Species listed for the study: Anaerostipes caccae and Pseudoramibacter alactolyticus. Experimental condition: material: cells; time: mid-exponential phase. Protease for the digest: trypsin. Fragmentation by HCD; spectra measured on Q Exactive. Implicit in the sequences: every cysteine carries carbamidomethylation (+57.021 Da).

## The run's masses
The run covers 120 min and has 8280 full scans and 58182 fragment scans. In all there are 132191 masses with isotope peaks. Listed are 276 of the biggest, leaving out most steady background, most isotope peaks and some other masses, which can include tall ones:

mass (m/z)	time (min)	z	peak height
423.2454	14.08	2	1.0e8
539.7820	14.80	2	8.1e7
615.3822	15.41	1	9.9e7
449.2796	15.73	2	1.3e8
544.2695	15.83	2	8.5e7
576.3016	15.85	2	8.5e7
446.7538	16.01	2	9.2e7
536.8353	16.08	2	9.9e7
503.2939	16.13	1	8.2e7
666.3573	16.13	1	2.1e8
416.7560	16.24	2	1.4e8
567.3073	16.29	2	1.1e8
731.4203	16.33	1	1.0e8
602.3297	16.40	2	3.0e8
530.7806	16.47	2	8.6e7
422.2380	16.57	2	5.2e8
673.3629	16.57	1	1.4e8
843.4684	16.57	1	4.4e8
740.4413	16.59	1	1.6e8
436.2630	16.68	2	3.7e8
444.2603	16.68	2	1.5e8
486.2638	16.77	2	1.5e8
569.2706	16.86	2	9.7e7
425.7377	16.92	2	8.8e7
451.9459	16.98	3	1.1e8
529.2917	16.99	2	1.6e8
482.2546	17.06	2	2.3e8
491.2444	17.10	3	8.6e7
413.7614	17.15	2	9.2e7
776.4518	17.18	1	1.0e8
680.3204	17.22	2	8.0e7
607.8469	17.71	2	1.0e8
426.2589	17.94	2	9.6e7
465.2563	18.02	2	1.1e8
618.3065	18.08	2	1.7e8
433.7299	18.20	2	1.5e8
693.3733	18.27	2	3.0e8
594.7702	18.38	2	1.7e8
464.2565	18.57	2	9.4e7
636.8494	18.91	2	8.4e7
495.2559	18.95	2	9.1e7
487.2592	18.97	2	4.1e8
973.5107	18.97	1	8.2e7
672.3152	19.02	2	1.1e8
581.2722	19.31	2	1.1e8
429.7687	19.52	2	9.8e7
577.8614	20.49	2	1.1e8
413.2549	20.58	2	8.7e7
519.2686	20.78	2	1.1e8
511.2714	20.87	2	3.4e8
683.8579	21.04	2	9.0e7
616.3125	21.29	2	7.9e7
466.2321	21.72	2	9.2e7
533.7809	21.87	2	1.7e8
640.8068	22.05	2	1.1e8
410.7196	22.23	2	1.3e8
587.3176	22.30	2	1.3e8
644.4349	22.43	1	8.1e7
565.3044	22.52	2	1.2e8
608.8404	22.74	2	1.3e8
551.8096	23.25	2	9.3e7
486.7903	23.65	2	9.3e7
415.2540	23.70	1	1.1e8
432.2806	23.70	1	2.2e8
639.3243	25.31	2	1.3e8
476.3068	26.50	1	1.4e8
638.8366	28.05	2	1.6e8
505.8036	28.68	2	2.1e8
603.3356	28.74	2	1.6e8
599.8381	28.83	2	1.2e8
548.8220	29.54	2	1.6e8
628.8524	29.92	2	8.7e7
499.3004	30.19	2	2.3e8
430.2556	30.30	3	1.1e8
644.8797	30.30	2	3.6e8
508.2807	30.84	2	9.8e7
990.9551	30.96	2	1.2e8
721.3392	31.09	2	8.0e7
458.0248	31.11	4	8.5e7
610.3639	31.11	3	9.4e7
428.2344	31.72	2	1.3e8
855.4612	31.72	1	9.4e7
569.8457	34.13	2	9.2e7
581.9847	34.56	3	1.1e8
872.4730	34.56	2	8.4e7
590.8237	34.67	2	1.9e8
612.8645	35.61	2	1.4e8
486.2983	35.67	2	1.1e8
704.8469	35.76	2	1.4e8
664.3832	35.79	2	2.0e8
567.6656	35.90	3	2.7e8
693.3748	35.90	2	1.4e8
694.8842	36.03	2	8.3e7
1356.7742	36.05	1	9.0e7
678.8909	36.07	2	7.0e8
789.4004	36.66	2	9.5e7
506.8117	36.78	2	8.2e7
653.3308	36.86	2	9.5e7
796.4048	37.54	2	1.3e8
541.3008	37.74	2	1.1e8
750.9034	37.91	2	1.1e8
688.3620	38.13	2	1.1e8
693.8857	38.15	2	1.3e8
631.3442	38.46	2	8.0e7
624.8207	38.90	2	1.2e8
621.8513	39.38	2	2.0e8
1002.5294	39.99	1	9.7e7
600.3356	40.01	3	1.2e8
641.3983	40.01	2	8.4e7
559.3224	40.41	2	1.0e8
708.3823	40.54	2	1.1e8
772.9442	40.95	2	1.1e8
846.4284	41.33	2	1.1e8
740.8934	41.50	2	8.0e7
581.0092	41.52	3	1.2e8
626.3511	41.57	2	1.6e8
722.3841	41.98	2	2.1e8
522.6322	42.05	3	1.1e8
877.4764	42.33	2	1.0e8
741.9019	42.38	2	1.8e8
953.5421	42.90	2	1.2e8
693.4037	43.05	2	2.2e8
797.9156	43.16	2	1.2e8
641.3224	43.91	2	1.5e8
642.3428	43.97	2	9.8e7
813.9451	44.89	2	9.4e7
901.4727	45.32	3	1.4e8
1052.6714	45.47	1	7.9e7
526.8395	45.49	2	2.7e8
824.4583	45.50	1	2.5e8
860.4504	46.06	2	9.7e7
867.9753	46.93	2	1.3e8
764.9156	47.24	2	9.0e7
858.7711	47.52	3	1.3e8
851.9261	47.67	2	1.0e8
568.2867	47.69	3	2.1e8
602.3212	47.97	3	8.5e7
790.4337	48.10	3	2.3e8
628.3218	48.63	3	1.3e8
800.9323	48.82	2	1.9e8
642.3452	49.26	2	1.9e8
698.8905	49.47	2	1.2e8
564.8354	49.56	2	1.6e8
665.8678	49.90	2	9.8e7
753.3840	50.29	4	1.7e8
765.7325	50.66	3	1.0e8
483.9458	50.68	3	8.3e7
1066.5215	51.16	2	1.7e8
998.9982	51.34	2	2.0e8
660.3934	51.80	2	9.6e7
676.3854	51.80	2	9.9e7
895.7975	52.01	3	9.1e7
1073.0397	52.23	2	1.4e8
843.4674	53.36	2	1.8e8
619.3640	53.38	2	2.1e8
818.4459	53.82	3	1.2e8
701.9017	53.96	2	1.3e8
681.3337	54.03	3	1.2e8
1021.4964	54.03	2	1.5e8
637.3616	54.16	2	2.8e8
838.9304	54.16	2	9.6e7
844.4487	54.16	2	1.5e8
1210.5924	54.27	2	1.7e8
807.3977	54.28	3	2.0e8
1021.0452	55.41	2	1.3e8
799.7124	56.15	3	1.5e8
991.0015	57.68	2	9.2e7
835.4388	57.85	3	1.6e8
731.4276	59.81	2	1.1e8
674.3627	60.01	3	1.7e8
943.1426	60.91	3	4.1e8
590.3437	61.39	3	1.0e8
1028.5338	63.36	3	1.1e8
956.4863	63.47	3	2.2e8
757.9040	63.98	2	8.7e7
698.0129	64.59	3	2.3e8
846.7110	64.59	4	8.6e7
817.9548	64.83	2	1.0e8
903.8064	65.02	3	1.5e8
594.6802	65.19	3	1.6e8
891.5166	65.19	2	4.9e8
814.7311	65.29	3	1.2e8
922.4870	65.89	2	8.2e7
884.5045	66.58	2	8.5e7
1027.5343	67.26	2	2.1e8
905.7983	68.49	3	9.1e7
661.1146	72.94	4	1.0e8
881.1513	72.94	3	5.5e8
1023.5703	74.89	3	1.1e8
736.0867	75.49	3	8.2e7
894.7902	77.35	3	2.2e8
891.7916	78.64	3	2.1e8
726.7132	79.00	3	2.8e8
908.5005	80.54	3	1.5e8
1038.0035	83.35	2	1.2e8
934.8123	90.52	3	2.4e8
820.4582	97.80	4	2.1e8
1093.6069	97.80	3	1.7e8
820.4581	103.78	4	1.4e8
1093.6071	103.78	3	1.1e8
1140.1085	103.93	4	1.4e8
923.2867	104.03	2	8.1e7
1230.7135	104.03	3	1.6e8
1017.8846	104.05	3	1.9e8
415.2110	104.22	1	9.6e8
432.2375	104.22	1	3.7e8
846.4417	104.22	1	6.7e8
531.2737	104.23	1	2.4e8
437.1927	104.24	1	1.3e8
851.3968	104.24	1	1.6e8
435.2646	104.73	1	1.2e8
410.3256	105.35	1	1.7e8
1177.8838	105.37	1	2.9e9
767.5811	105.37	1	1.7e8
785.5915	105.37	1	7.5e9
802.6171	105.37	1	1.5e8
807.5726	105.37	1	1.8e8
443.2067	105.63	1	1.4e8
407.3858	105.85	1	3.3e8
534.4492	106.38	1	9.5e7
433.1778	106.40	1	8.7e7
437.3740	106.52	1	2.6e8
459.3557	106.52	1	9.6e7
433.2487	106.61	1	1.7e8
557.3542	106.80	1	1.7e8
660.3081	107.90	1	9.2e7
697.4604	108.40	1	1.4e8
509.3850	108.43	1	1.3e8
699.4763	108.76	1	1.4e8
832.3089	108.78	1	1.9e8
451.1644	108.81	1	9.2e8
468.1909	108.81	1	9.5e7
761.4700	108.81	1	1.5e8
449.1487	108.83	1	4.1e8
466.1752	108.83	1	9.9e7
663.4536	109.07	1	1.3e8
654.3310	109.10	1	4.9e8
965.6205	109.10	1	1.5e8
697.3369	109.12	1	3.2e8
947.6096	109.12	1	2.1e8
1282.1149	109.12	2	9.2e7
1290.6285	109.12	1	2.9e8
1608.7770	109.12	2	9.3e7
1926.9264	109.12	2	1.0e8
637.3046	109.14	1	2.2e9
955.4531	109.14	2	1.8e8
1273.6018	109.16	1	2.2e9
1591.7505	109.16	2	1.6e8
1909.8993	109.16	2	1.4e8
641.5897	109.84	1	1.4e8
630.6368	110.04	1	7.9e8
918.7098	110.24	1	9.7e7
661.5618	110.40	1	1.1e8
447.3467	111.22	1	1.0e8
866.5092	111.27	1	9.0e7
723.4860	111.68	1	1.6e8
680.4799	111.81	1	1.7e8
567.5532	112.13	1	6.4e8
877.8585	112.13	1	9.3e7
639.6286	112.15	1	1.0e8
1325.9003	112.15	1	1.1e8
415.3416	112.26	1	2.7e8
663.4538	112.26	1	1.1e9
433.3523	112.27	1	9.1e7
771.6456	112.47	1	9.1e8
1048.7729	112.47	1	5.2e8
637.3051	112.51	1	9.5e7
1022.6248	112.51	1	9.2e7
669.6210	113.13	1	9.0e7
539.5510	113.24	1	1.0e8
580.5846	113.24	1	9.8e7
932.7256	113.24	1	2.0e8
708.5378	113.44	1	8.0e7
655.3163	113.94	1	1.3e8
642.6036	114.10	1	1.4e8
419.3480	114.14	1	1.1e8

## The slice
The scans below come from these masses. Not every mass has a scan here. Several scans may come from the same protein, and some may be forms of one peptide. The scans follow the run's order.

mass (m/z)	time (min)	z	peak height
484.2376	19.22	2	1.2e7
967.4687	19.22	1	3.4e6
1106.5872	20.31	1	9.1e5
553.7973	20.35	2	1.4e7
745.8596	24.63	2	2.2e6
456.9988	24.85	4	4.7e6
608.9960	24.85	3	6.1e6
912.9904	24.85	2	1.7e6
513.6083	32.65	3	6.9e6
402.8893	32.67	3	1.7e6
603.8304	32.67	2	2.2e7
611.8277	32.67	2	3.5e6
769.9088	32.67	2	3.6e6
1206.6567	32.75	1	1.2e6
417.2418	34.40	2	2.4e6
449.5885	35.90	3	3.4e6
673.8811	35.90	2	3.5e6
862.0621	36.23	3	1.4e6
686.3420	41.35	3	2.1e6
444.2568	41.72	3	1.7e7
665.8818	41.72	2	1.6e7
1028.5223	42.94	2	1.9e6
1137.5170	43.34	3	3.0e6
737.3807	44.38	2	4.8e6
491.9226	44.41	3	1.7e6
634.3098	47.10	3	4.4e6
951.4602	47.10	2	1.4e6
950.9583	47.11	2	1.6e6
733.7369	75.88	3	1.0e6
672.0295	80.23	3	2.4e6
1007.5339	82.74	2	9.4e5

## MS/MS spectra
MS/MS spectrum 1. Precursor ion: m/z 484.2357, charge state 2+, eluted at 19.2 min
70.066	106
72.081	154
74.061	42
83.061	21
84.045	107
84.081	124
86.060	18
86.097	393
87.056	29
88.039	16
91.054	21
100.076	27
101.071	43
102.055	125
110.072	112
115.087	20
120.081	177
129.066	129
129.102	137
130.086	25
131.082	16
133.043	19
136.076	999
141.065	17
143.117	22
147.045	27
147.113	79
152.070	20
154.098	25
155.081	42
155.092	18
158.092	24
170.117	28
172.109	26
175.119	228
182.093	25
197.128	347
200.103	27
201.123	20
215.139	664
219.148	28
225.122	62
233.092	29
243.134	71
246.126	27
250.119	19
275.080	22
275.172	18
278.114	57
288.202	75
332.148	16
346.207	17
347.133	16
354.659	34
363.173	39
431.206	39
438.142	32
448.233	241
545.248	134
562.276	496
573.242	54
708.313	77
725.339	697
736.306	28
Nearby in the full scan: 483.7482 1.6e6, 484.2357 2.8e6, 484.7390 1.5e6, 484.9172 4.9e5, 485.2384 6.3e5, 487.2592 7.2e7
Identified fragments: 175.119 = y1, 288.202 = y2, 448.233 = y3, 562.276 = y4, 725.339 = y5, 363.173 = y5++, 243.134 = b2, 158.092 = y1-NH3, 431.206 = y3-NH3, 545.248 = y4-NH3, 708.313 = y5-NH3, 354.659 = y5-NH3++, 225.122 = b2-H2O, 102.055 = a1, 215.139 = a2, 250.119 = YN-CO internal, 275.080 = NC internal, 278.114 = YN internal, 438.142 = YNC internal, 84.045 = immonium E-H2O, 86.097 = immonium L/I, 87.056 = immonium N, 133.043 = immonium C(cam), 136.076 = immonium Y
Match: EIYNCIR
Estimated confidence: fairly high
Other candidates: none in contention

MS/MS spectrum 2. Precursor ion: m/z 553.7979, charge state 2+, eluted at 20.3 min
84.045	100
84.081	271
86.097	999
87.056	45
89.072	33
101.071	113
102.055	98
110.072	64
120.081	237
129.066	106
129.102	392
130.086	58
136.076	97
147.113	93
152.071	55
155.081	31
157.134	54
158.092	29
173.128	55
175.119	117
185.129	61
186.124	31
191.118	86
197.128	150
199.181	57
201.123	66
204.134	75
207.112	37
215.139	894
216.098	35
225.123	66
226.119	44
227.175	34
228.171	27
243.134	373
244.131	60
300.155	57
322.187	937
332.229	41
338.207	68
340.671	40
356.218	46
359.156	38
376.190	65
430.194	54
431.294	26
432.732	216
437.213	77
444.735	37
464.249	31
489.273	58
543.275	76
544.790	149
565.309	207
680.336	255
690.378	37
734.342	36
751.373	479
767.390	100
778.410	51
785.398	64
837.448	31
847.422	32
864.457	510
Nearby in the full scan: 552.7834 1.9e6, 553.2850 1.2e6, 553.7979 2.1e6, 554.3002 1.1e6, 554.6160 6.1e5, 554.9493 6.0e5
Identified fragments: 175.119 = y1, 322.187 = y2, 437.213 = y3, 565.309 = y4, 680.336 = y5, 340.671 = y5++, 751.373 = y6, 376.190 = y6++, 864.457 = y7, 432.732 = y7++, 489.273 = y8++, 243.134 = b2, 356.218 = b3, 785.398 = b7, 158.092 = y1-NH3, 734.342 = y6-NH3, 225.123 = b2-H2O, 338.207 = b3-H2O, 767.390 = b7-H2O, 102.055 = a1, 215.139 = a2, 544.790 = p-H2O++, 157.134 = LA-CO internal, 185.129 = LA internal, 199.181 = IL-CO internal, 227.175 = IL internal, 244.131 = DK internal, 300.155 = LAD internal, 359.156 = DKD internal, 430.194 = ADKD internal, 84.045 = immonium E-H2O, 84.081 = immonium K-NH3, 86.097 = immonium L/I, 120.081 = immonium F
Match: EILADKDFR
Estimated confidence: high
Other candidates: none in contention

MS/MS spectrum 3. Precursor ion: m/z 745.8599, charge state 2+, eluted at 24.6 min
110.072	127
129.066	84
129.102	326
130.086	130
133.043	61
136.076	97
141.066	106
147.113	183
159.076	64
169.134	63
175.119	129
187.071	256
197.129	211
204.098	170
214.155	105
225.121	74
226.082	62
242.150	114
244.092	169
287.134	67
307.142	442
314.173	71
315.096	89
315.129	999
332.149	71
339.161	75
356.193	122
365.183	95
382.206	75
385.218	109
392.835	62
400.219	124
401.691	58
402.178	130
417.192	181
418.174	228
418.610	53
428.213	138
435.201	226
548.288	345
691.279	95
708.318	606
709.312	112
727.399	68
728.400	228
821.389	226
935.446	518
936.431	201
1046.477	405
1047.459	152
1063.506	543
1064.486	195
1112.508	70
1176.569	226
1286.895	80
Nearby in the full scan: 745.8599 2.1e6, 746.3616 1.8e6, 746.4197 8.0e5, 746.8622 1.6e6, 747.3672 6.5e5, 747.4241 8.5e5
Identified fragments: 147.113 = y1, 307.142 = y2, 435.201 = y3, 548.288 = y4, 708.318 = y5, 821.389 = y6, 935.446 = y7, 1063.506 = y8, 1176.569 = y9, 187.071 = b2, 315.129 = b3, 428.213 = b4, 129.102 = y1-H2O, 130.086 = y1-NH3, 417.192 = y3-H2O, 418.174 = y3-NH3, 691.279 = y5-NH3, 1046.477 = y8-NH3, 159.076 = a2, 287.134 = a3, 400.219 = a4, 214.155 = QI-CO internal, 242.150 = QI internal, 244.092 = DQ internal, 356.193 = IQN internal, 402.178 = CLQ internal, 133.043 = immonium C(cam)
Match: ADQIQNICLQCK
Estimated confidence: high
Other candidates: none in contention

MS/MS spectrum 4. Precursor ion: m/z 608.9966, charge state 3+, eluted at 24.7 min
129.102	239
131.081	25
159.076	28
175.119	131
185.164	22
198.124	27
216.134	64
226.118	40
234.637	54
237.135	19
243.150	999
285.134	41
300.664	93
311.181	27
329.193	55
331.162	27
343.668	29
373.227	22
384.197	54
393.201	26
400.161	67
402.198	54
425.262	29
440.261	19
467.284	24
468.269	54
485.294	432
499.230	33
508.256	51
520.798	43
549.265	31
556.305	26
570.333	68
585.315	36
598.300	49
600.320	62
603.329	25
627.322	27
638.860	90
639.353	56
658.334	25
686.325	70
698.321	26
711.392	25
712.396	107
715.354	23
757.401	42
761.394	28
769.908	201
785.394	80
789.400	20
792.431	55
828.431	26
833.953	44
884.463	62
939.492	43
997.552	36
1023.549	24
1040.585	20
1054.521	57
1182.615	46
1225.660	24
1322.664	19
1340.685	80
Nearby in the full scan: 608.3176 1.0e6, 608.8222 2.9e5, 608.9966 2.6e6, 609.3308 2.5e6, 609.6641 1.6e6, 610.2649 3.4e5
Identified fragments: 175.119 = y1, 485.294 = y4, 243.150 = y4++, 600.320 = y5, 300.664 = y5++, 715.354 = y6, 828.431 = y7, 1040.585 = y9, 520.798 = y9++, 570.333 = y10++, 638.860 = y11++, 712.396 = y12++, 769.908 = y13++, 833.953 = y14++, 556.305 = y14+++, 585.315 = y15+++, 159.076 = b2, 402.198 = b4, 549.265 = b5, 686.325 = b6, 343.668 = b6++, 785.394 = b7, 393.201 = b7++, 884.463 = b8, 997.552 = b9, 1225.660 = b11, 1340.685 = b12, 467.284 = y4-H2O, 468.269 = y4-NH3, 234.637 = y4-NH3++, 698.321 = y6-NH3, 1023.549 = y9-NH3, 761.394 = y13-NH3++, 384.197 = b7-H2O++, 1322.664 = b12-H2O, 131.081 = a2, 658.334 = a6, 757.401 = a7, 198.124 = SK-H2O internal, 216.134 = SK internal, 237.135 = HV internal, 285.134 = FH internal, 311.181 = PGR internal, 331.162 = SKD internal, 400.161 = DFH internal, 499.230 = DFHV internal
Match: ASKDFHVVILDDPGRR
Estimated confidence: high
Other candidates: none in contention

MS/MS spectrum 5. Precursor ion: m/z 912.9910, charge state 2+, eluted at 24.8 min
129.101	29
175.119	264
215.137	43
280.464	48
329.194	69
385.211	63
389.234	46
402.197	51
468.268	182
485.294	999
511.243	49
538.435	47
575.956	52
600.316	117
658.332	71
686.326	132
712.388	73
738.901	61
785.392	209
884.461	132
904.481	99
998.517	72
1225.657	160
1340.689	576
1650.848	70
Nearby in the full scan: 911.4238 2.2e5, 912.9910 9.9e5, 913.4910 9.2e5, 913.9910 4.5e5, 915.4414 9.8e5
Same neutral mass as scan 4, in a different charge state and at about the same time. Recurring here: scan 4's b7, b8, b11, b12, y1, y4, y5 and y12++.
Identified fragments: 175.119 = y1, 485.294 = y4, 600.316 = y5, 712.388 = y12++, 402.197 = b4, 686.326 = b6, 785.392 = b7, 884.461 = b8, 1225.657 = b11, 1340.689 = b12, 1650.848 = b15, 468.268 = y4-NH3, 658.332 = a6, 904.481 = p-NH3++
Match: ASKDFHVVILDDPGRR
Estimated confidence: fairly high
Other candidates: none in contention

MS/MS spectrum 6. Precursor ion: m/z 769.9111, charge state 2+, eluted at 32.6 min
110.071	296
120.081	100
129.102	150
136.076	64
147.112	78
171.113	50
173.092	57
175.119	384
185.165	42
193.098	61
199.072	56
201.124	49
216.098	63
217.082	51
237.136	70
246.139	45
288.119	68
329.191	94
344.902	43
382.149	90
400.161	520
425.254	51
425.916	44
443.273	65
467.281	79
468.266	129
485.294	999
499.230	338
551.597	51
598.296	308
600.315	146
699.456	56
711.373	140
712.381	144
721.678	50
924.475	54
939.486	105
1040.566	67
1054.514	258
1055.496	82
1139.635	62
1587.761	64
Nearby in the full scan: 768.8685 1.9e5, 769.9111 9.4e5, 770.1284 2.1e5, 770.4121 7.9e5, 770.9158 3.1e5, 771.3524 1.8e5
Relative to scan 5, the neutral mass is about 286.16 Da lighter. The peaks in common include scan 5's y1, y4, y5 and y12++. Moved by the same mass: that scan's b6 to 400.161 (b3 here), b7 to 499.230 (b4 here), b8 to 598.296 (b5 here), b11 to 939.486 (b8 here), b12 to 1054.514 (b9 here).
Identified fragments: 175.119 = y1, 485.294 = y4, 600.315 = y5, 1040.566 = y9, 1139.635 = y10, 712.381 = y12++, 400.161 = b3, 499.230 = b4, 598.296 = b5, 711.373 = b6, 939.486 = b8, 1054.514 = b9, 467.281 = y4-H2O, 468.266 = y4-NH3, 924.475 = y8-NH3, 382.149 = b3-H2O, 110.071 = immonium H, 120.081 = immonium F
Match: DFHVVILDDPGRR
Estimated confidence: high
Other candidates: none in contention

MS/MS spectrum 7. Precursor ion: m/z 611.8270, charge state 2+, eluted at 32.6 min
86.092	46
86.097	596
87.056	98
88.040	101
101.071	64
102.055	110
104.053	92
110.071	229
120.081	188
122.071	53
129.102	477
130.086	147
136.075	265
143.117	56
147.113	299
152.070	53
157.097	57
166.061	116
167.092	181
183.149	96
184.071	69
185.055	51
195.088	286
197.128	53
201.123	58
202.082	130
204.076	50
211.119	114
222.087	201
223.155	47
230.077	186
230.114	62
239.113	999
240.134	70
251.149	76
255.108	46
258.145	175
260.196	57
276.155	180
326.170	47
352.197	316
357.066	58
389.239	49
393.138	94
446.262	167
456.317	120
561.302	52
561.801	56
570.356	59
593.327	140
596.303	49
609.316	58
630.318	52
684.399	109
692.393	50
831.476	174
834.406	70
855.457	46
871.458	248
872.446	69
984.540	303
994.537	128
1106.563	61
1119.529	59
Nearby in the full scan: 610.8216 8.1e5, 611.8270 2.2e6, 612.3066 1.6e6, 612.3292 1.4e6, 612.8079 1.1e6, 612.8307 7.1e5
Identified fragments: none made
Match: unassigned

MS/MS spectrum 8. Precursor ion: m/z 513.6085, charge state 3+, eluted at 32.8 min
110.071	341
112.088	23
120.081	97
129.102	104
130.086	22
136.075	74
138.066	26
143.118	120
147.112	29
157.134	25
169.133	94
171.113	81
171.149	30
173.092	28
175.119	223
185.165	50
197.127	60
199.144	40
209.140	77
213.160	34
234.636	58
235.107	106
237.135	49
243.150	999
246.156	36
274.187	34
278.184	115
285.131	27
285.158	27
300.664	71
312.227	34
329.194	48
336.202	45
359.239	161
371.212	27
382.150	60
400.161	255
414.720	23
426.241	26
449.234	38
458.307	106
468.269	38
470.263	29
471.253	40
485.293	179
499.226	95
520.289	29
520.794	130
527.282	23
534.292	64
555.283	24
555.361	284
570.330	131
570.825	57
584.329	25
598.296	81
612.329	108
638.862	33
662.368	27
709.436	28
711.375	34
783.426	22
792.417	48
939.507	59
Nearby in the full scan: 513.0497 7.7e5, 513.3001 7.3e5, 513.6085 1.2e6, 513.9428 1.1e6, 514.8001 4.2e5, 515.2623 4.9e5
The same neutral mass as scan 6, in a different charge state and at about the same time. The peaks in common include scan 6's b3, b4, b5, b6, y1 and y4.
Identified fragments: 175.119 = y1, 485.293 = y4, 243.150 = y4++, 300.664 = y5++, 414.720 = y7++, 471.253 = y8++, 520.794 = y9++, 570.330 = y10++, 638.862 = y11++, 426.241 = y11+++, 400.161 = b3, 499.226 = b4, 598.296 = b5, 711.375 = b6, 371.212 = y3-NH3, 468.269 = y4-NH3, 234.636 = y4-NH3++, 382.150 = b3-H2O, 235.107 = a2, 171.149 = VV-CO internal, 185.165 = VI-CO internal, 199.144 = VV internal, 209.140 = HV-CO internal, 213.160 = VI internal, 237.135 = HV internal, 312.227 = VVI internal, 336.202 = HVV internal, 110.071 = immonium H, 112.088 = immonium R-NH3, 120.081 = immonium F
Match: DFHVVILDDPGRR
Estimated confidence: high
Other candidates: none in contention

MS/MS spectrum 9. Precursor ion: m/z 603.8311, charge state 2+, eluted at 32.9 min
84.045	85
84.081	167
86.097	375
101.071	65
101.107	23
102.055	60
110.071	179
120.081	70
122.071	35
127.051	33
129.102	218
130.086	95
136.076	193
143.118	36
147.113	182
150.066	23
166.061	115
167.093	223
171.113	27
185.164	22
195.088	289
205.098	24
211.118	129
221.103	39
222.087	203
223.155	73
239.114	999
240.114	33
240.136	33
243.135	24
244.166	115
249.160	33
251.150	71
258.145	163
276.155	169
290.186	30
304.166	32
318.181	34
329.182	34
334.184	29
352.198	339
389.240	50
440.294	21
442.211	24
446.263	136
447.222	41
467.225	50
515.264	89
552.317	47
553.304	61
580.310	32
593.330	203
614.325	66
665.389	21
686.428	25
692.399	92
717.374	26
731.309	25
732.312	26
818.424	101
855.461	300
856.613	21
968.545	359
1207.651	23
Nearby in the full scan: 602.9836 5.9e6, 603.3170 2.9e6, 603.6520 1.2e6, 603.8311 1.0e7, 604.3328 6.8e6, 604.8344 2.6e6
Identified fragments: 147.113 = y1, 276.155 = y2, 389.240 = y3, 446.263 = y4, 593.330 = y5, 692.399 = y6, 855.461 = y7, 968.545 = y8, 553.304 = y9++, 239.114 = b2, 352.198 = b3, 515.264 = b4, 614.325 = b5, 818.424 = b7, 129.102 = y1-H2O, 130.086 = y1-NH3, 258.145 = y2-H2O, 221.103 = b2-H2O, 334.184 = b3-H2O, 211.118 = a2, 143.118 = GI-CO internal, 171.113 = GI internal, 205.098 = FG internal, 223.155 = HL-CO internal, 243.135 = IE internal, 251.150 = HL internal, 304.166 = VFG internal, 318.181 = FGI internal, 447.222 = FGIE internal, 467.225 = YVFG internal, 84.045 = immonium E-H2O, 84.081 = immonium K-NH3, 86.097 = immonium L/I, 101.107 = immonium K, 102.055 = immonium E, 110.071 = immonium H, 120.081 = immonium F, 136.076 = immonium Y
Match: THLYVFGIEK
Estimated confidence: high
Other candidates: none in contention

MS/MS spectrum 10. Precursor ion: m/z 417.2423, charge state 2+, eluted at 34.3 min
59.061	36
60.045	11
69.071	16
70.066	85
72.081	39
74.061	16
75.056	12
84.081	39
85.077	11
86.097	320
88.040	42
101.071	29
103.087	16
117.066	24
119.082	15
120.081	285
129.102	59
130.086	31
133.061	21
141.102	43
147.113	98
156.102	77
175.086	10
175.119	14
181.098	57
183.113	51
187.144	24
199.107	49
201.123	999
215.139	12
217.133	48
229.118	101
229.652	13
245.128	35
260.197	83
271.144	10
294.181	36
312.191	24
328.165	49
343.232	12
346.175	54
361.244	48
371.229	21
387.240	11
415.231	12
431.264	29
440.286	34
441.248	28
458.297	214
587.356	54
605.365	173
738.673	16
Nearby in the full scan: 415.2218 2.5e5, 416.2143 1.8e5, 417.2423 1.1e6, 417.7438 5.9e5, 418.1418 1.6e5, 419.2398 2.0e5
Identified fragments: 147.113 = y1, 260.197 = y2, 361.244 = y3, 458.297 = y4, 229.652 = y4++, 605.365 = y5, 229.118 = b2, 129.102 = y1-H2O, 130.086 = y1-NH3, 343.232 = y3-H2O, 440.286 = y4-H2O, 587.356 = y5-H2O, 294.181 = y5-H2O++, 88.040 = a1, 201.123 = a2, 181.098 = PT-H2O internal, 187.144 = TI-CO internal, 199.107 = PT internal, 215.139 = TI internal, 217.133 = FP-CO internal, 245.128 = FP internal, 312.191 = PTI internal, 328.165 = FPT-H2O internal, 346.175 = FPT internal, 70.066 = immonium P, 74.061 = immonium T, 84.081 = immonium K-NH3, 86.097 = immonium L/I, 120.081 = immonium F
Match: DIFPTIK
Estimated confidence: medium
Other candidates: none in contention

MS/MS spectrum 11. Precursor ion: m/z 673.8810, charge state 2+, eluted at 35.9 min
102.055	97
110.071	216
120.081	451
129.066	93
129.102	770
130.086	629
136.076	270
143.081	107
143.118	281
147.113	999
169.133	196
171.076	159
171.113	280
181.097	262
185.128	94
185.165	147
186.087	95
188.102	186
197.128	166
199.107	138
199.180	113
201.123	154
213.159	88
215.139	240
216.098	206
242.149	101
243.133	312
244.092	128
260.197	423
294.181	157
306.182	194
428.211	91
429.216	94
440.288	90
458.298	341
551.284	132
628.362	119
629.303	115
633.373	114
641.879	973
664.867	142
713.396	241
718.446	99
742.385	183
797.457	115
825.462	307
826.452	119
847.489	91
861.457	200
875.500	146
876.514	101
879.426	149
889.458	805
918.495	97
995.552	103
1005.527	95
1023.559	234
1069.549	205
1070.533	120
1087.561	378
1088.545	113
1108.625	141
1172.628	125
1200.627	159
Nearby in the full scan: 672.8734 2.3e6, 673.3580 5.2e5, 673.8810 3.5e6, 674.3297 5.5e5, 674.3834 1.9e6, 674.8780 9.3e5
Identified fragments: 147.113 = y1, 260.197 = y2, 458.298 = y4, 718.446 = y6, 629.303 = b5, 742.385 = b6, 889.458 = b7, 1087.561 = b9, 1200.627 = b10, 129.102 = y1-H2O, 130.086 = y1-NH3, 440.288 = y4-H2O, 294.181 = y5-H2O++, 181.097 = b2-CH4SO, 825.462 = b7-CH4SO, 1023.559 = b9-CH4SO, 1069.549 = b9-H2O, 1070.533 = b9-NH3, 861.457 = a7, 641.879 = p-CH4SO++, 664.867 = p-H2O++, 120.081 = immonium F
Match: M[Oxidation]PLRDIFPTIK
Estimated confidence: high
Other candidates: none in contention

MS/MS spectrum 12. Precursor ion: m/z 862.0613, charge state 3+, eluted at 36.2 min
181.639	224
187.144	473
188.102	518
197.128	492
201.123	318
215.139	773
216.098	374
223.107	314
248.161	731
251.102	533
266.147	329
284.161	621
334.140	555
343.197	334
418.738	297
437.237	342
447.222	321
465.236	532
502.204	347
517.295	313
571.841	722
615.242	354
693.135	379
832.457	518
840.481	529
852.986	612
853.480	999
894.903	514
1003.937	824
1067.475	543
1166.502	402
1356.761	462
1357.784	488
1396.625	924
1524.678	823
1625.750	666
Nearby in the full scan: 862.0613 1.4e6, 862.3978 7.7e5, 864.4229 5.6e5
Identified fragments: 248.161 = y2, 1067.475 = y9, 1396.625 = y12, 1524.678 = y14, 1625.750 = y15, 894.903 = y16++, 1003.937 = y18++, 215.139 = b2, 465.236 = b4, 197.128 = b2-H2O, 284.161 = b3-H2O, 447.222 = b4-H2O, 187.144 = a2, 437.237 = a4, 201.123 = IS internal, 223.107 = SY-CO internal, 251.102 = SY internal
Match: ITSYISMYTGATEVCTDKEADTK
Estimated confidence: fairly high
Other candidates: none in contention

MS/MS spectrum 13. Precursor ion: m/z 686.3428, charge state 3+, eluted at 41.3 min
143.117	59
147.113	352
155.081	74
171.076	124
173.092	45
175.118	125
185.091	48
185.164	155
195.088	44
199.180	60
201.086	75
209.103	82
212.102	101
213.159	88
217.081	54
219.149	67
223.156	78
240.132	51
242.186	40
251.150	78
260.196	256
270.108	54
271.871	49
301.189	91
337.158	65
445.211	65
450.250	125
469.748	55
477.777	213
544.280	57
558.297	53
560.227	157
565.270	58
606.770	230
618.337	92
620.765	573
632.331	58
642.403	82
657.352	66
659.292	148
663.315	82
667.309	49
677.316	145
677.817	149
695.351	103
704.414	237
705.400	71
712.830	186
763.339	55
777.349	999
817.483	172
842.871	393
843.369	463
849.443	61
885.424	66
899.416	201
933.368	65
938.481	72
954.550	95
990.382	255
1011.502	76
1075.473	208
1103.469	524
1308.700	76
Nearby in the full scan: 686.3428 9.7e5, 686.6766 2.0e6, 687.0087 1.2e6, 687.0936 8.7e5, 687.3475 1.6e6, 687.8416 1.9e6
Identified fragments: 147.113 = y1, 260.196 = y2, 817.483 = y7, 954.550 = y8, 477.777 = y8++, 560.227 = b4, 659.292 = b5, 933.368 = b8, 990.382 = b9, 1103.469 = b10, 620.765 = b11++, 677.316 = b12++, 712.830 = b13++, 777.349 = b14++, 842.871 = b15++, 899.416 = b16++, 242.186 = y2-H2O, 1075.473 = a10, 173.092 = AE-CO internal, 201.086 = AE internal, 223.156 = LH-CO internal, 251.150 = LH internal, 445.211 = IAEM internal, 677.817 = b12++ isotope, 843.369 = b15++ isotope
Match: RCNEVCGGGLHIAEMILK
Estimated confidence: high
Other candidates: none in contention

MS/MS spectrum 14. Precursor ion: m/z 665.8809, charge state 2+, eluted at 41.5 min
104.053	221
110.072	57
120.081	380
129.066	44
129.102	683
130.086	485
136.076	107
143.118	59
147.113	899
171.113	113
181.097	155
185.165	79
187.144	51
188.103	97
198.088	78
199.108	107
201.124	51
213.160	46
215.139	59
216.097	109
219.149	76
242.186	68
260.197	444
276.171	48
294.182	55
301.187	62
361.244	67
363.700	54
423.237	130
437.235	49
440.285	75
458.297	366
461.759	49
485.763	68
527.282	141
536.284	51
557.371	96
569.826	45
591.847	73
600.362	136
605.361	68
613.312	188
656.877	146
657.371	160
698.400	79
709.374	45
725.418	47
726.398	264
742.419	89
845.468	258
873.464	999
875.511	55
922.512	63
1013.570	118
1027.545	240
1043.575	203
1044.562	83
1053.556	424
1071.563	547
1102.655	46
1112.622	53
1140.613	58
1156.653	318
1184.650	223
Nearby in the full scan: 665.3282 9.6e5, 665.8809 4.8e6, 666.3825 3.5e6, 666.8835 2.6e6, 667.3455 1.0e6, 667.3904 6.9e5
Against scan 11, this peptide measures about 16.00 Da lighter. Shared peaks include scan 11's y1, y2 and y4. Moved by the same mass: that scan's b5 to 613.312, b6 to 726.398, b7 to 873.464, b9 to 1071.563, b10 to 1184.650.
Identified fragments: 147.113 = y1, 260.197 = y2, 361.244 = y3, 458.297 = y4, 605.361 = y5, 1102.655 = y9, 600.362 = y10++, 613.312 = b5, 726.398 = b6, 363.700 = b6++, 873.464 = b7, 437.235 = b7++, 485.763 = b8++, 1071.563 = b9, 536.284 = b9++, 1184.650 = b10, 129.102 = y1-H2O, 130.086 = y1-NH3, 242.186 = y2-H2O, 440.285 = y4-H2O, 294.182 = y5-H2O++, 591.847 = y10-NH3++, 709.374 = b6-NH3, 1053.556 = b9-H2O, 527.282 = b9-H2O++, 698.400 = a6, 845.468 = a7, 1043.575 = a9, 1156.653 = a10, 656.877 = p-H2O++, 657.371 = p-NH3++, 171.113 = PT-CO internal, 181.097 = PT-H2O internal, 187.144 = TI-CO internal, 199.108 = PT internal, 215.139 = TI internal, 742.419 = PLRDIF internal, 104.053 = immonium M, 120.081 = immonium F
Match: MPLRDIFPTIK
Estimated confidence: high
Other candidates: none in contention

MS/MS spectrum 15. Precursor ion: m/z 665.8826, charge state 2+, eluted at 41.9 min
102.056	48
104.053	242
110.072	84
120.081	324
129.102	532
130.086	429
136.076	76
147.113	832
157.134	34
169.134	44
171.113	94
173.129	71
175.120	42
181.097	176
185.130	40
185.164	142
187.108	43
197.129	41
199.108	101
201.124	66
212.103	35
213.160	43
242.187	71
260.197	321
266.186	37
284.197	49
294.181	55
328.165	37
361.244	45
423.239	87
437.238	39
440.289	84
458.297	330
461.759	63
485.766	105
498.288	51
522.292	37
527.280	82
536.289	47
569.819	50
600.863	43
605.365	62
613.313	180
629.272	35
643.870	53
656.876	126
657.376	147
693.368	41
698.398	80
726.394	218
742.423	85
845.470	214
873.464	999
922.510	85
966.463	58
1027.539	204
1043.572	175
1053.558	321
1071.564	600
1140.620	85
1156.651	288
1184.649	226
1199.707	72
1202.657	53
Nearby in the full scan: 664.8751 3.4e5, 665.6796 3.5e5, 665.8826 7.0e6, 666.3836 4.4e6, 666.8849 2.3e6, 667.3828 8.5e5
The same precursor as scan 14 and at about the same time. Recurring here: that scan's b9, b9++, b10, y1, y2, y3, y4 and y5.
Identified fragments: 147.113 = y1, 260.197 = y2, 361.244 = y3, 458.297 = y4, 605.365 = y5, 1199.707 = y10, 498.288 = b4, 613.313 = b5, 726.394 = b6, 873.464 = b7, 437.238 = b7++, 485.766 = b8++, 1071.564 = b9, 536.289 = b9++, 1184.649 = b10, 129.102 = y1-H2O, 130.086 = y1-NH3, 242.187 = y2-H2O, 440.289 = y4-H2O, 294.181 = y5-H2O++, 1053.558 = b9-H2O, 527.280 = b9-H2O++, 698.398 = a6, 845.470 = a7, 1043.572 = a9, 1156.651 = a10, 656.876 = p-H2O++, 171.113 = PT-CO internal, 181.097 = PT-H2O internal, 199.108 = PT internal, 742.423 = PLRDIF internal, 104.053 = immonium M, 120.081 = immonium F, 657.376 = p-H2O++ isotope
Match: MPLRDIFPTIK
Estimated confidence: high
Other candidates: none in contention

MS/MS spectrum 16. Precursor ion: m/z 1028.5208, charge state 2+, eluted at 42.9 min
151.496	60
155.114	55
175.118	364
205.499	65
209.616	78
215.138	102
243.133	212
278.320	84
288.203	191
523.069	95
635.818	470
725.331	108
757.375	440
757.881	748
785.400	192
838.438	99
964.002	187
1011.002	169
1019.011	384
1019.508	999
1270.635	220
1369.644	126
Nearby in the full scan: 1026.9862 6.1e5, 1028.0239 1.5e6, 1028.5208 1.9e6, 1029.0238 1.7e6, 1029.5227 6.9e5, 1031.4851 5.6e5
Identified fragments: 175.118 = y1, 288.203 = y2, 725.331 = y5, 838.438 = y6, 1270.635 = y9, 635.818 = y9++, 757.375 = y11++, 243.133 = b2, 785.400 = b7, 215.138 = a2, 1019.011 = p-H2O++, 1019.508 = p-NH3++, 757.881 = y11++ isotope
Match: EILADKDFREIYNCIR selected as M+1
Estimated confidence: fairly high
Other candidates: none in contention

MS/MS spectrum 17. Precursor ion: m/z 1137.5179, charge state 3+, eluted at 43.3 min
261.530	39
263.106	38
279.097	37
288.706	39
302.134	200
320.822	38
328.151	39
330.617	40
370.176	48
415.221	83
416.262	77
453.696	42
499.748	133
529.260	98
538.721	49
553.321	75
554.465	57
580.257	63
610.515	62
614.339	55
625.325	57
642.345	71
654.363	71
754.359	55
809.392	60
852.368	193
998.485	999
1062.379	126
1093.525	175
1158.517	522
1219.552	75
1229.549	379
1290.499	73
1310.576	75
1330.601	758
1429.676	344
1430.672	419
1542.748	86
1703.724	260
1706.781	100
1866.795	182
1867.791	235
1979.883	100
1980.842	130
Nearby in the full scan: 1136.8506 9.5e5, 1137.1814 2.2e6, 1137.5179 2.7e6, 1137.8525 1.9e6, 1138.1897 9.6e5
Identified fragments: 416.262 = y3, 553.321 = y4, 654.363 = y5, 998.485 = y8, 499.748 = y8++, 1158.517 = y9, 1229.549 = y10, 1330.601 = y11, 1429.676 = y12, 1542.748 = y13, 302.134 = b3, 415.221 = b4, 529.260 = b5, 642.345 = b6, 1703.724 = b15, 852.368 = b15++, 1866.795 = b16, 1979.883 = b17, 1310.576 = y22-H2O++, 625.325 = b6-NH3, 754.359 = b7-NH3, 279.097 = DY internal, 1430.672 = y12 isotope, 1867.791 = b16 isotope
Match: TAELNIEAMHAEDYDYIVTACPSCTHQLR selected as M+2
Estimated confidence: high
Other candidates: none in contention

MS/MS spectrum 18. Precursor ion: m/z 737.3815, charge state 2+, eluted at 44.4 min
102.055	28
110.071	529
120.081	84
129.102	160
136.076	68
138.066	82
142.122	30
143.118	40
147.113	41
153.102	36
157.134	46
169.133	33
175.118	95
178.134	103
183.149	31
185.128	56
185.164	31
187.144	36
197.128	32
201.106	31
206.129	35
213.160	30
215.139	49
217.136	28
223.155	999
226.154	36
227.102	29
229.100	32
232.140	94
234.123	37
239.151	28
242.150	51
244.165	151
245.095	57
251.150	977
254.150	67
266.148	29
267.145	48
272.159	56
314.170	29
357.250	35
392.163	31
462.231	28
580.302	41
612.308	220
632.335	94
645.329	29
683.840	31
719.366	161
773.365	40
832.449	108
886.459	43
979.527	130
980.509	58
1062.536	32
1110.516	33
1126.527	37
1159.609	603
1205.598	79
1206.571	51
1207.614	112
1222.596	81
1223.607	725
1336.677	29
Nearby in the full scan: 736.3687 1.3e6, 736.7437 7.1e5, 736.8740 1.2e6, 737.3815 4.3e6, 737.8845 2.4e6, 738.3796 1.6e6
Identified fragments: 175.118 = y1, 232.140 = y2, 462.231 = y4, 632.335 = y6, 719.366 = y7, 832.449 = y8, 979.527 = y9, 1223.607 = y11, 612.308 = y11++, 251.150 = b2, 1159.609 = y11-CH4SO, 1205.598 = y11-H2O, 1206.571 = y11-NH3, 223.155 = a2, 187.144 = LT-CO internal, 197.128 = LT-H2O internal, 215.139 = LT internal, 245.095 = PM[Oxidation] internal, 254.150 = GLT-H2O internal, 272.159 = GLT internal, 392.163 = PM[Oxidation]F internal, 102.055 = immonium E, 110.071 = immonium H, 120.081 = immonium F
Match: HLPM[Oxidation]FLSGLTEGR
Estimated confidence: high
Other candidates: none in contention

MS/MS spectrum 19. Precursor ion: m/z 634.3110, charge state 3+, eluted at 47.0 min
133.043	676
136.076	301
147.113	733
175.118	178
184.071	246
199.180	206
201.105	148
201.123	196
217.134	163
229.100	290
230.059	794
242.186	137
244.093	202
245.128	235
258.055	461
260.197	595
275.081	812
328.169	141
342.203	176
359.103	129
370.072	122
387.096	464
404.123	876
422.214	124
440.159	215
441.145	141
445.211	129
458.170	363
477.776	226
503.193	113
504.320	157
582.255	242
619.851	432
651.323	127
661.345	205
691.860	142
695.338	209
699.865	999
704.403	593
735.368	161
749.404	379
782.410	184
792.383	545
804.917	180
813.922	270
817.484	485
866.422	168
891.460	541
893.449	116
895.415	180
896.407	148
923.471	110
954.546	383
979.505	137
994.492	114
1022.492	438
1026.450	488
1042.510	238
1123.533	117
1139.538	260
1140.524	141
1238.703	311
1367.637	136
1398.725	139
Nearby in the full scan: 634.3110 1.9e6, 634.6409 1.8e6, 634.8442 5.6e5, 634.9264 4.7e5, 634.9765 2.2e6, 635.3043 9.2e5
Against scan 13, the neutral mass is about 156.10 Da lighter. Shared peaks include scan 13's y1, y2, y7, y8 and y8++. Moved by the same mass: that scan's b4 to 404.123 (b3 here), b5 to 503.193 (b4 here).
Identified fragments: 147.113 = y1, 260.197 = y2, 504.320 = y4, 704.403 = y6, 817.484 = y7, 954.546 = y8, 477.776 = y8++, 1238.703 = y12, 619.851 = y12++, 1398.725 = y13, 699.865 = y13++, 749.404 = y14++, 813.922 = y15++, 275.081 = b2, 404.123 = b3, 503.193 = b4, 242.186 = y2-H2O, 804.917 = y15-H2O++, 258.055 = b2-NH3, 387.096 = b3-NH3, 133.043 = a1, 244.093 = NE internal, 445.211 = IAEM internal
Match: CNEVCGGGLHIAEMILK
Estimated confidence: high
Other candidates: none in contention

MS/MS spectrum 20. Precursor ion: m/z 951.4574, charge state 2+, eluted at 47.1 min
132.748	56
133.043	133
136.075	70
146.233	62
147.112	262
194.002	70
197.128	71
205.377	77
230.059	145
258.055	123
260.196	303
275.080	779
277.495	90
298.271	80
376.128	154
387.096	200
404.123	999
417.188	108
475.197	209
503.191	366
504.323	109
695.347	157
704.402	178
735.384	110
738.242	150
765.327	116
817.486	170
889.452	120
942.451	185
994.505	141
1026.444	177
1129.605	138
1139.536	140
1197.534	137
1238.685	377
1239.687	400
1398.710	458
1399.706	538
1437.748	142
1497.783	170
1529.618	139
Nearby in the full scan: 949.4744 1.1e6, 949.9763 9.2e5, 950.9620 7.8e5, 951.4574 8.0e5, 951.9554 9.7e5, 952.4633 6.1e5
Identified fragments: 147.112 = y1, 260.196 = y2, 504.323 = y4, 704.402 = y6, 817.486 = y7, 1238.685 = y12, 1398.710 = y13, 1497.783 = y14, 275.080 = b2, 404.123 = b3, 503.191 = b4, 258.055 = b2-NH3, 387.096 = b3-NH3, 133.043 = a1, 376.128 = a3, 475.197 = a4, 942.451 = p-NH3++, 1239.687 = y12 isotope, 1399.706 = y13 isotope
Match: CNEVCGGGLHIAEMILK selected as M+1
Estimated confidence: high
Other candidates: none in contention

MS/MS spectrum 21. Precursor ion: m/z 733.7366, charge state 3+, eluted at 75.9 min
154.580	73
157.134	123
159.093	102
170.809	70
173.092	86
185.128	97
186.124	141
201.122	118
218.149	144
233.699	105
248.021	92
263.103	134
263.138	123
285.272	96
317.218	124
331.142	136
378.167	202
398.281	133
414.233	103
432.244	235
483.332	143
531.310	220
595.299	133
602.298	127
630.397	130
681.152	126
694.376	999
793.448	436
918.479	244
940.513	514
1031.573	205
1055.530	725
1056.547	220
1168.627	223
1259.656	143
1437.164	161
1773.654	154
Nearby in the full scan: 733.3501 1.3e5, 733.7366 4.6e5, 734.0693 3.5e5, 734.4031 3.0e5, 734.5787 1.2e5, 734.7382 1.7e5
Identified fragments: 218.149 = y2, 317.218 = y3, 432.244 = y4, 531.310 = y5, 694.376 = y6, 793.448 = y7, 940.513 = y8, 1055.530 = y9, 1168.627 = y10, 186.124 = b2, 483.332 = b5, 630.397 = b6, 918.479 = b9, 1031.573 = b10, 201.122 = y2-NH3, 414.233 = y4-H2O, 157.134 = IA-CO internal, 185.128 = IA internal, 263.103 = DF internal, 263.138 = VY internal, 331.142 = GCL internal, 378.167 = YVD internal
Match: GKIALFAGCLLDFVYVDVAK
Estimated confidence: high
Other candidates: none in contention

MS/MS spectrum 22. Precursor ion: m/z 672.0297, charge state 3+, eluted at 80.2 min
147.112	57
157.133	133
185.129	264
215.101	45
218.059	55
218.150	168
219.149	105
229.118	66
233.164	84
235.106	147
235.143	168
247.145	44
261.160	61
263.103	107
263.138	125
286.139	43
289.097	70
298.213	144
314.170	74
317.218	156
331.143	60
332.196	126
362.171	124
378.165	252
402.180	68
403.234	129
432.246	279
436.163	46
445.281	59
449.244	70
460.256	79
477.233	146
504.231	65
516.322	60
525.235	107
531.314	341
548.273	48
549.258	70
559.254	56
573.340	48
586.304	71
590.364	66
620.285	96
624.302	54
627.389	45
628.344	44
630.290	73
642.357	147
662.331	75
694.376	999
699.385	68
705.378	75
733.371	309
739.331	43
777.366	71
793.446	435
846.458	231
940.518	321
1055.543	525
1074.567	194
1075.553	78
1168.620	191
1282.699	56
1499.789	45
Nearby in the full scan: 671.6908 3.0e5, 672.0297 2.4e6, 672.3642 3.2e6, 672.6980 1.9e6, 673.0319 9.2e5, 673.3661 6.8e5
Compared with scan 21, this peptide measures about 185.12 Da lighter. Shared peaks include scan 21's y3, y4, y5, y6, y7, y8, y9 and y10. Moved by the same mass: that scan's b5 to 298.213 (b3 here), b6 to 445.281 (b4 here), b9 to 733.371 (b7 here), b10 to 846.458 (b8 here).
Identified fragments: 147.112 = y1, 218.150 = y2, 317.218 = y3, 432.246 = y4, 531.314 = y5, 694.376 = y6, 793.446 = y7, 940.518 = y8, 1055.543 = y9, 1168.620 = y10, 185.129 = b2, 298.213 = b3, 445.281 = b4, 516.322 = b5, 573.340 = b6, 733.371 = b7, 846.458 = b8, 1074.567 = b10, 157.133 = a2, 705.378 = a7, 215.101 = VD internal, 218.059 = GC internal, 219.149 = FV-CO internal, 229.118 = LD internal, 233.164 = LF-CO internal, 235.106 = DF-CO internal, 235.143 = VY-CO internal, 247.145 = FV internal, 261.160 = LF internal, 263.103 = DF internal, 263.138 = VY internal, 286.139 = DVA internal, 289.097 = AGC internal, 314.170 = VDV internal, 331.143 = GCL internal, 332.196 = ALF internal, 362.171 = DFV internal, 378.165 = YVD internal, 402.180 = AGCL internal, 403.234 = ALFA internal, 436.163 = FAGC internal, 477.233 = VYVD internal, 525.235 = DFVY internal
Match: IALFAGCLLDFVYVDVAK
Estimated confidence: high
Other candidates: none in contention

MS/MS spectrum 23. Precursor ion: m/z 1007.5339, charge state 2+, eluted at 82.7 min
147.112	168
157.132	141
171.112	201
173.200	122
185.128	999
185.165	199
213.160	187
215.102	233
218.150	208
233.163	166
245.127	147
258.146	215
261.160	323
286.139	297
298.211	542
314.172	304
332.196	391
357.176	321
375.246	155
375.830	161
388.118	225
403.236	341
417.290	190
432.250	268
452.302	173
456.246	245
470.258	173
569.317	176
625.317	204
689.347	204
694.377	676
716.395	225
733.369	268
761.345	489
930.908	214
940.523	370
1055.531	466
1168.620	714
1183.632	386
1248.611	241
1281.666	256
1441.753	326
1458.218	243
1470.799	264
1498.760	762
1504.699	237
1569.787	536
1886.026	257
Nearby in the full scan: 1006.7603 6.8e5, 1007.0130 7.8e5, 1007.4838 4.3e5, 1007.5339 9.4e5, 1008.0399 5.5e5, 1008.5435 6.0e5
The same neutral mass as scan 22, at another charge, but 3 min later. Shared peaks include scan 22's b7, y1, y2, y4, y6, y8, y9 and y10.
Identified fragments: 147.112 = y1, 218.150 = y2, 432.250 = y4, 694.377 = y6, 940.523 = y8, 1055.531 = y9, 1168.620 = y10, 1441.753 = y12, 1498.760 = y13, 1569.787 = y14, 185.128 = b2, 298.211 = b3, 733.369 = b7, 157.132 = a2, 171.112 = VA internal, 215.102 = VD internal, 233.163 = LF-CO internal, 261.160 = LF internal, 286.139 = DVA internal, 314.172 = VDV internal, 332.196 = ALF internal, 403.236 = ALFA internal
Match: IALFAGCLLDFVYVDVAK
Estimated confidence: fairly high
Other candidates: none in contention

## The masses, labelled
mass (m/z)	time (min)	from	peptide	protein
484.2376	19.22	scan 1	EIYNCIR	Putative iron-sulfur cluster-binding protein (E6MKD7)
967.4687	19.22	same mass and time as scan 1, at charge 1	EIYNCIR	Putative iron-sulfur cluster-binding protein (E6MKD7)
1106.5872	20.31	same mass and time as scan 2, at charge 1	EILADKDFR	Putative iron-sulfur cluster-binding protein (E6MKD7)
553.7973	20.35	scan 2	EILADKDFR	Putative iron-sulfur cluster-binding protein (E6MKD7)
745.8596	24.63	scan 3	ADQIQNICLQCK	Putative iron-sulfur cluster-binding protein (E6MKD7)
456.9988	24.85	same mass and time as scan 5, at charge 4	ASKDFHVVILDDPGRR	Putative iron-sulfur cluster-binding protein (E6MKD7)
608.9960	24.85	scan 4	ASKDFHVVILDDPGRR	Putative iron-sulfur cluster-binding protein (E6MKD7)
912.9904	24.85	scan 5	ASKDFHVVILDDPGRR	Putative iron-sulfur cluster-binding protein (E6MKD7)
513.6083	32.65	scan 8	DFHVVILDDPGRR	Putative iron-sulfur cluster-binding protein (E6MKD7)
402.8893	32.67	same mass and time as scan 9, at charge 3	THLYVFGIEK	Putative iron-sulfur cluster-binding protein (E6MKD7)
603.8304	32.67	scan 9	THLYVFGIEK	Putative iron-sulfur cluster-binding protein (E6MKD7)
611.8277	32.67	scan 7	unlabelled	-
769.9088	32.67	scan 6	DFHVVILDDPGRR	Putative iron-sulfur cluster-binding protein (E6MKD7)
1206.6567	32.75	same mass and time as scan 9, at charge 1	THLYVFGIEK	Putative iron-sulfur cluster-binding protein (E6MKD7)
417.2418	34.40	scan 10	DIFPTIK (uncertain)	Putative iron-sulfur cluster-binding protein (E6MKD7), if the peptide is right
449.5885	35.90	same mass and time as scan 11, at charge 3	M[Oxidation]PLRDIFPTIK	Putative iron-sulfur cluster-binding protein (E6MKD7)
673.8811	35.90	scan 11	M[Oxidation]PLRDIFPTIK	Putative iron-sulfur cluster-binding protein (E6MKD7)
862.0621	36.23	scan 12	ITSYISMYTGATEVCTDKEADTK	Putative iron-sulfur cluster-binding protein (E6MKD7)
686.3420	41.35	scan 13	RCNEVCGGGLHIAEMILK	Putative iron-sulfur cluster-binding protein (E6MKD7)
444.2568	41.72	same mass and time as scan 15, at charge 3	MPLRDIFPTIK	Putative iron-sulfur cluster-binding protein (E6MKD7)
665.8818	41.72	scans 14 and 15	MPLRDIFPTIK	Putative iron-sulfur cluster-binding protein (E6MKD7)
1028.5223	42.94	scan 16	EILADKDFREIYNCIR selected as M+1	Putative iron-sulfur cluster-binding protein (E6MKD7)
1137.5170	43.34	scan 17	TAELNIEAMHAEDYDYIVTACPSCTHQLR selected as M+2	Putative iron-sulfur cluster-binding protein (E6MKD7)
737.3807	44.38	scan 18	HLPM[Oxidation]FLSGLTEGR	Putative iron-sulfur cluster-binding protein (E6MKD7)
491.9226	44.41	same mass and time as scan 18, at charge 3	HLPM[Oxidation]FLSGLTEGR	Putative iron-sulfur cluster-binding protein (E6MKD7)
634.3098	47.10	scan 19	CNEVCGGGLHIAEMILK	Putative iron-sulfur cluster-binding protein (E6MKD7)
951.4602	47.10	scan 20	CNEVCGGGLHIAEMILK selected as M+1	Putative iron-sulfur cluster-binding protein (E6MKD7)
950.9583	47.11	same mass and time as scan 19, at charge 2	CNEVCGGGLHIAEMILK	Putative iron-sulfur cluster-binding protein (E6MKD7)
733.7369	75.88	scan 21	GKIALFAGCLLDFVYVDVAK	Putative iron-sulfur cluster-binding protein (E6MKD7)
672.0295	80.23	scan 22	IALFAGCLLDFVYVDVAK	Putative iron-sulfur cluster-binding protein (E6MKD7)
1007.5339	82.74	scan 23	IALFAGCLLDFVYVDVAK	Putative iron-sulfur cluster-binding protein (E6MKD7)

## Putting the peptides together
- Scans 1, 2, 3, 4, 5, 6, 8, 9, 11, 12, 13, 14, 15, 16, 17, 18, 19, 20, 21, 22 and 23: 15 peptides of Putative iron-sulfur cluster-binding protein (HMP0721_2473, E6MKD7). These scans cover residues 235-244, 268-322, 364-393, 443-455, 463-473, 481-500 and 538-566 of its 724 residues. Scan 10 may belong here too.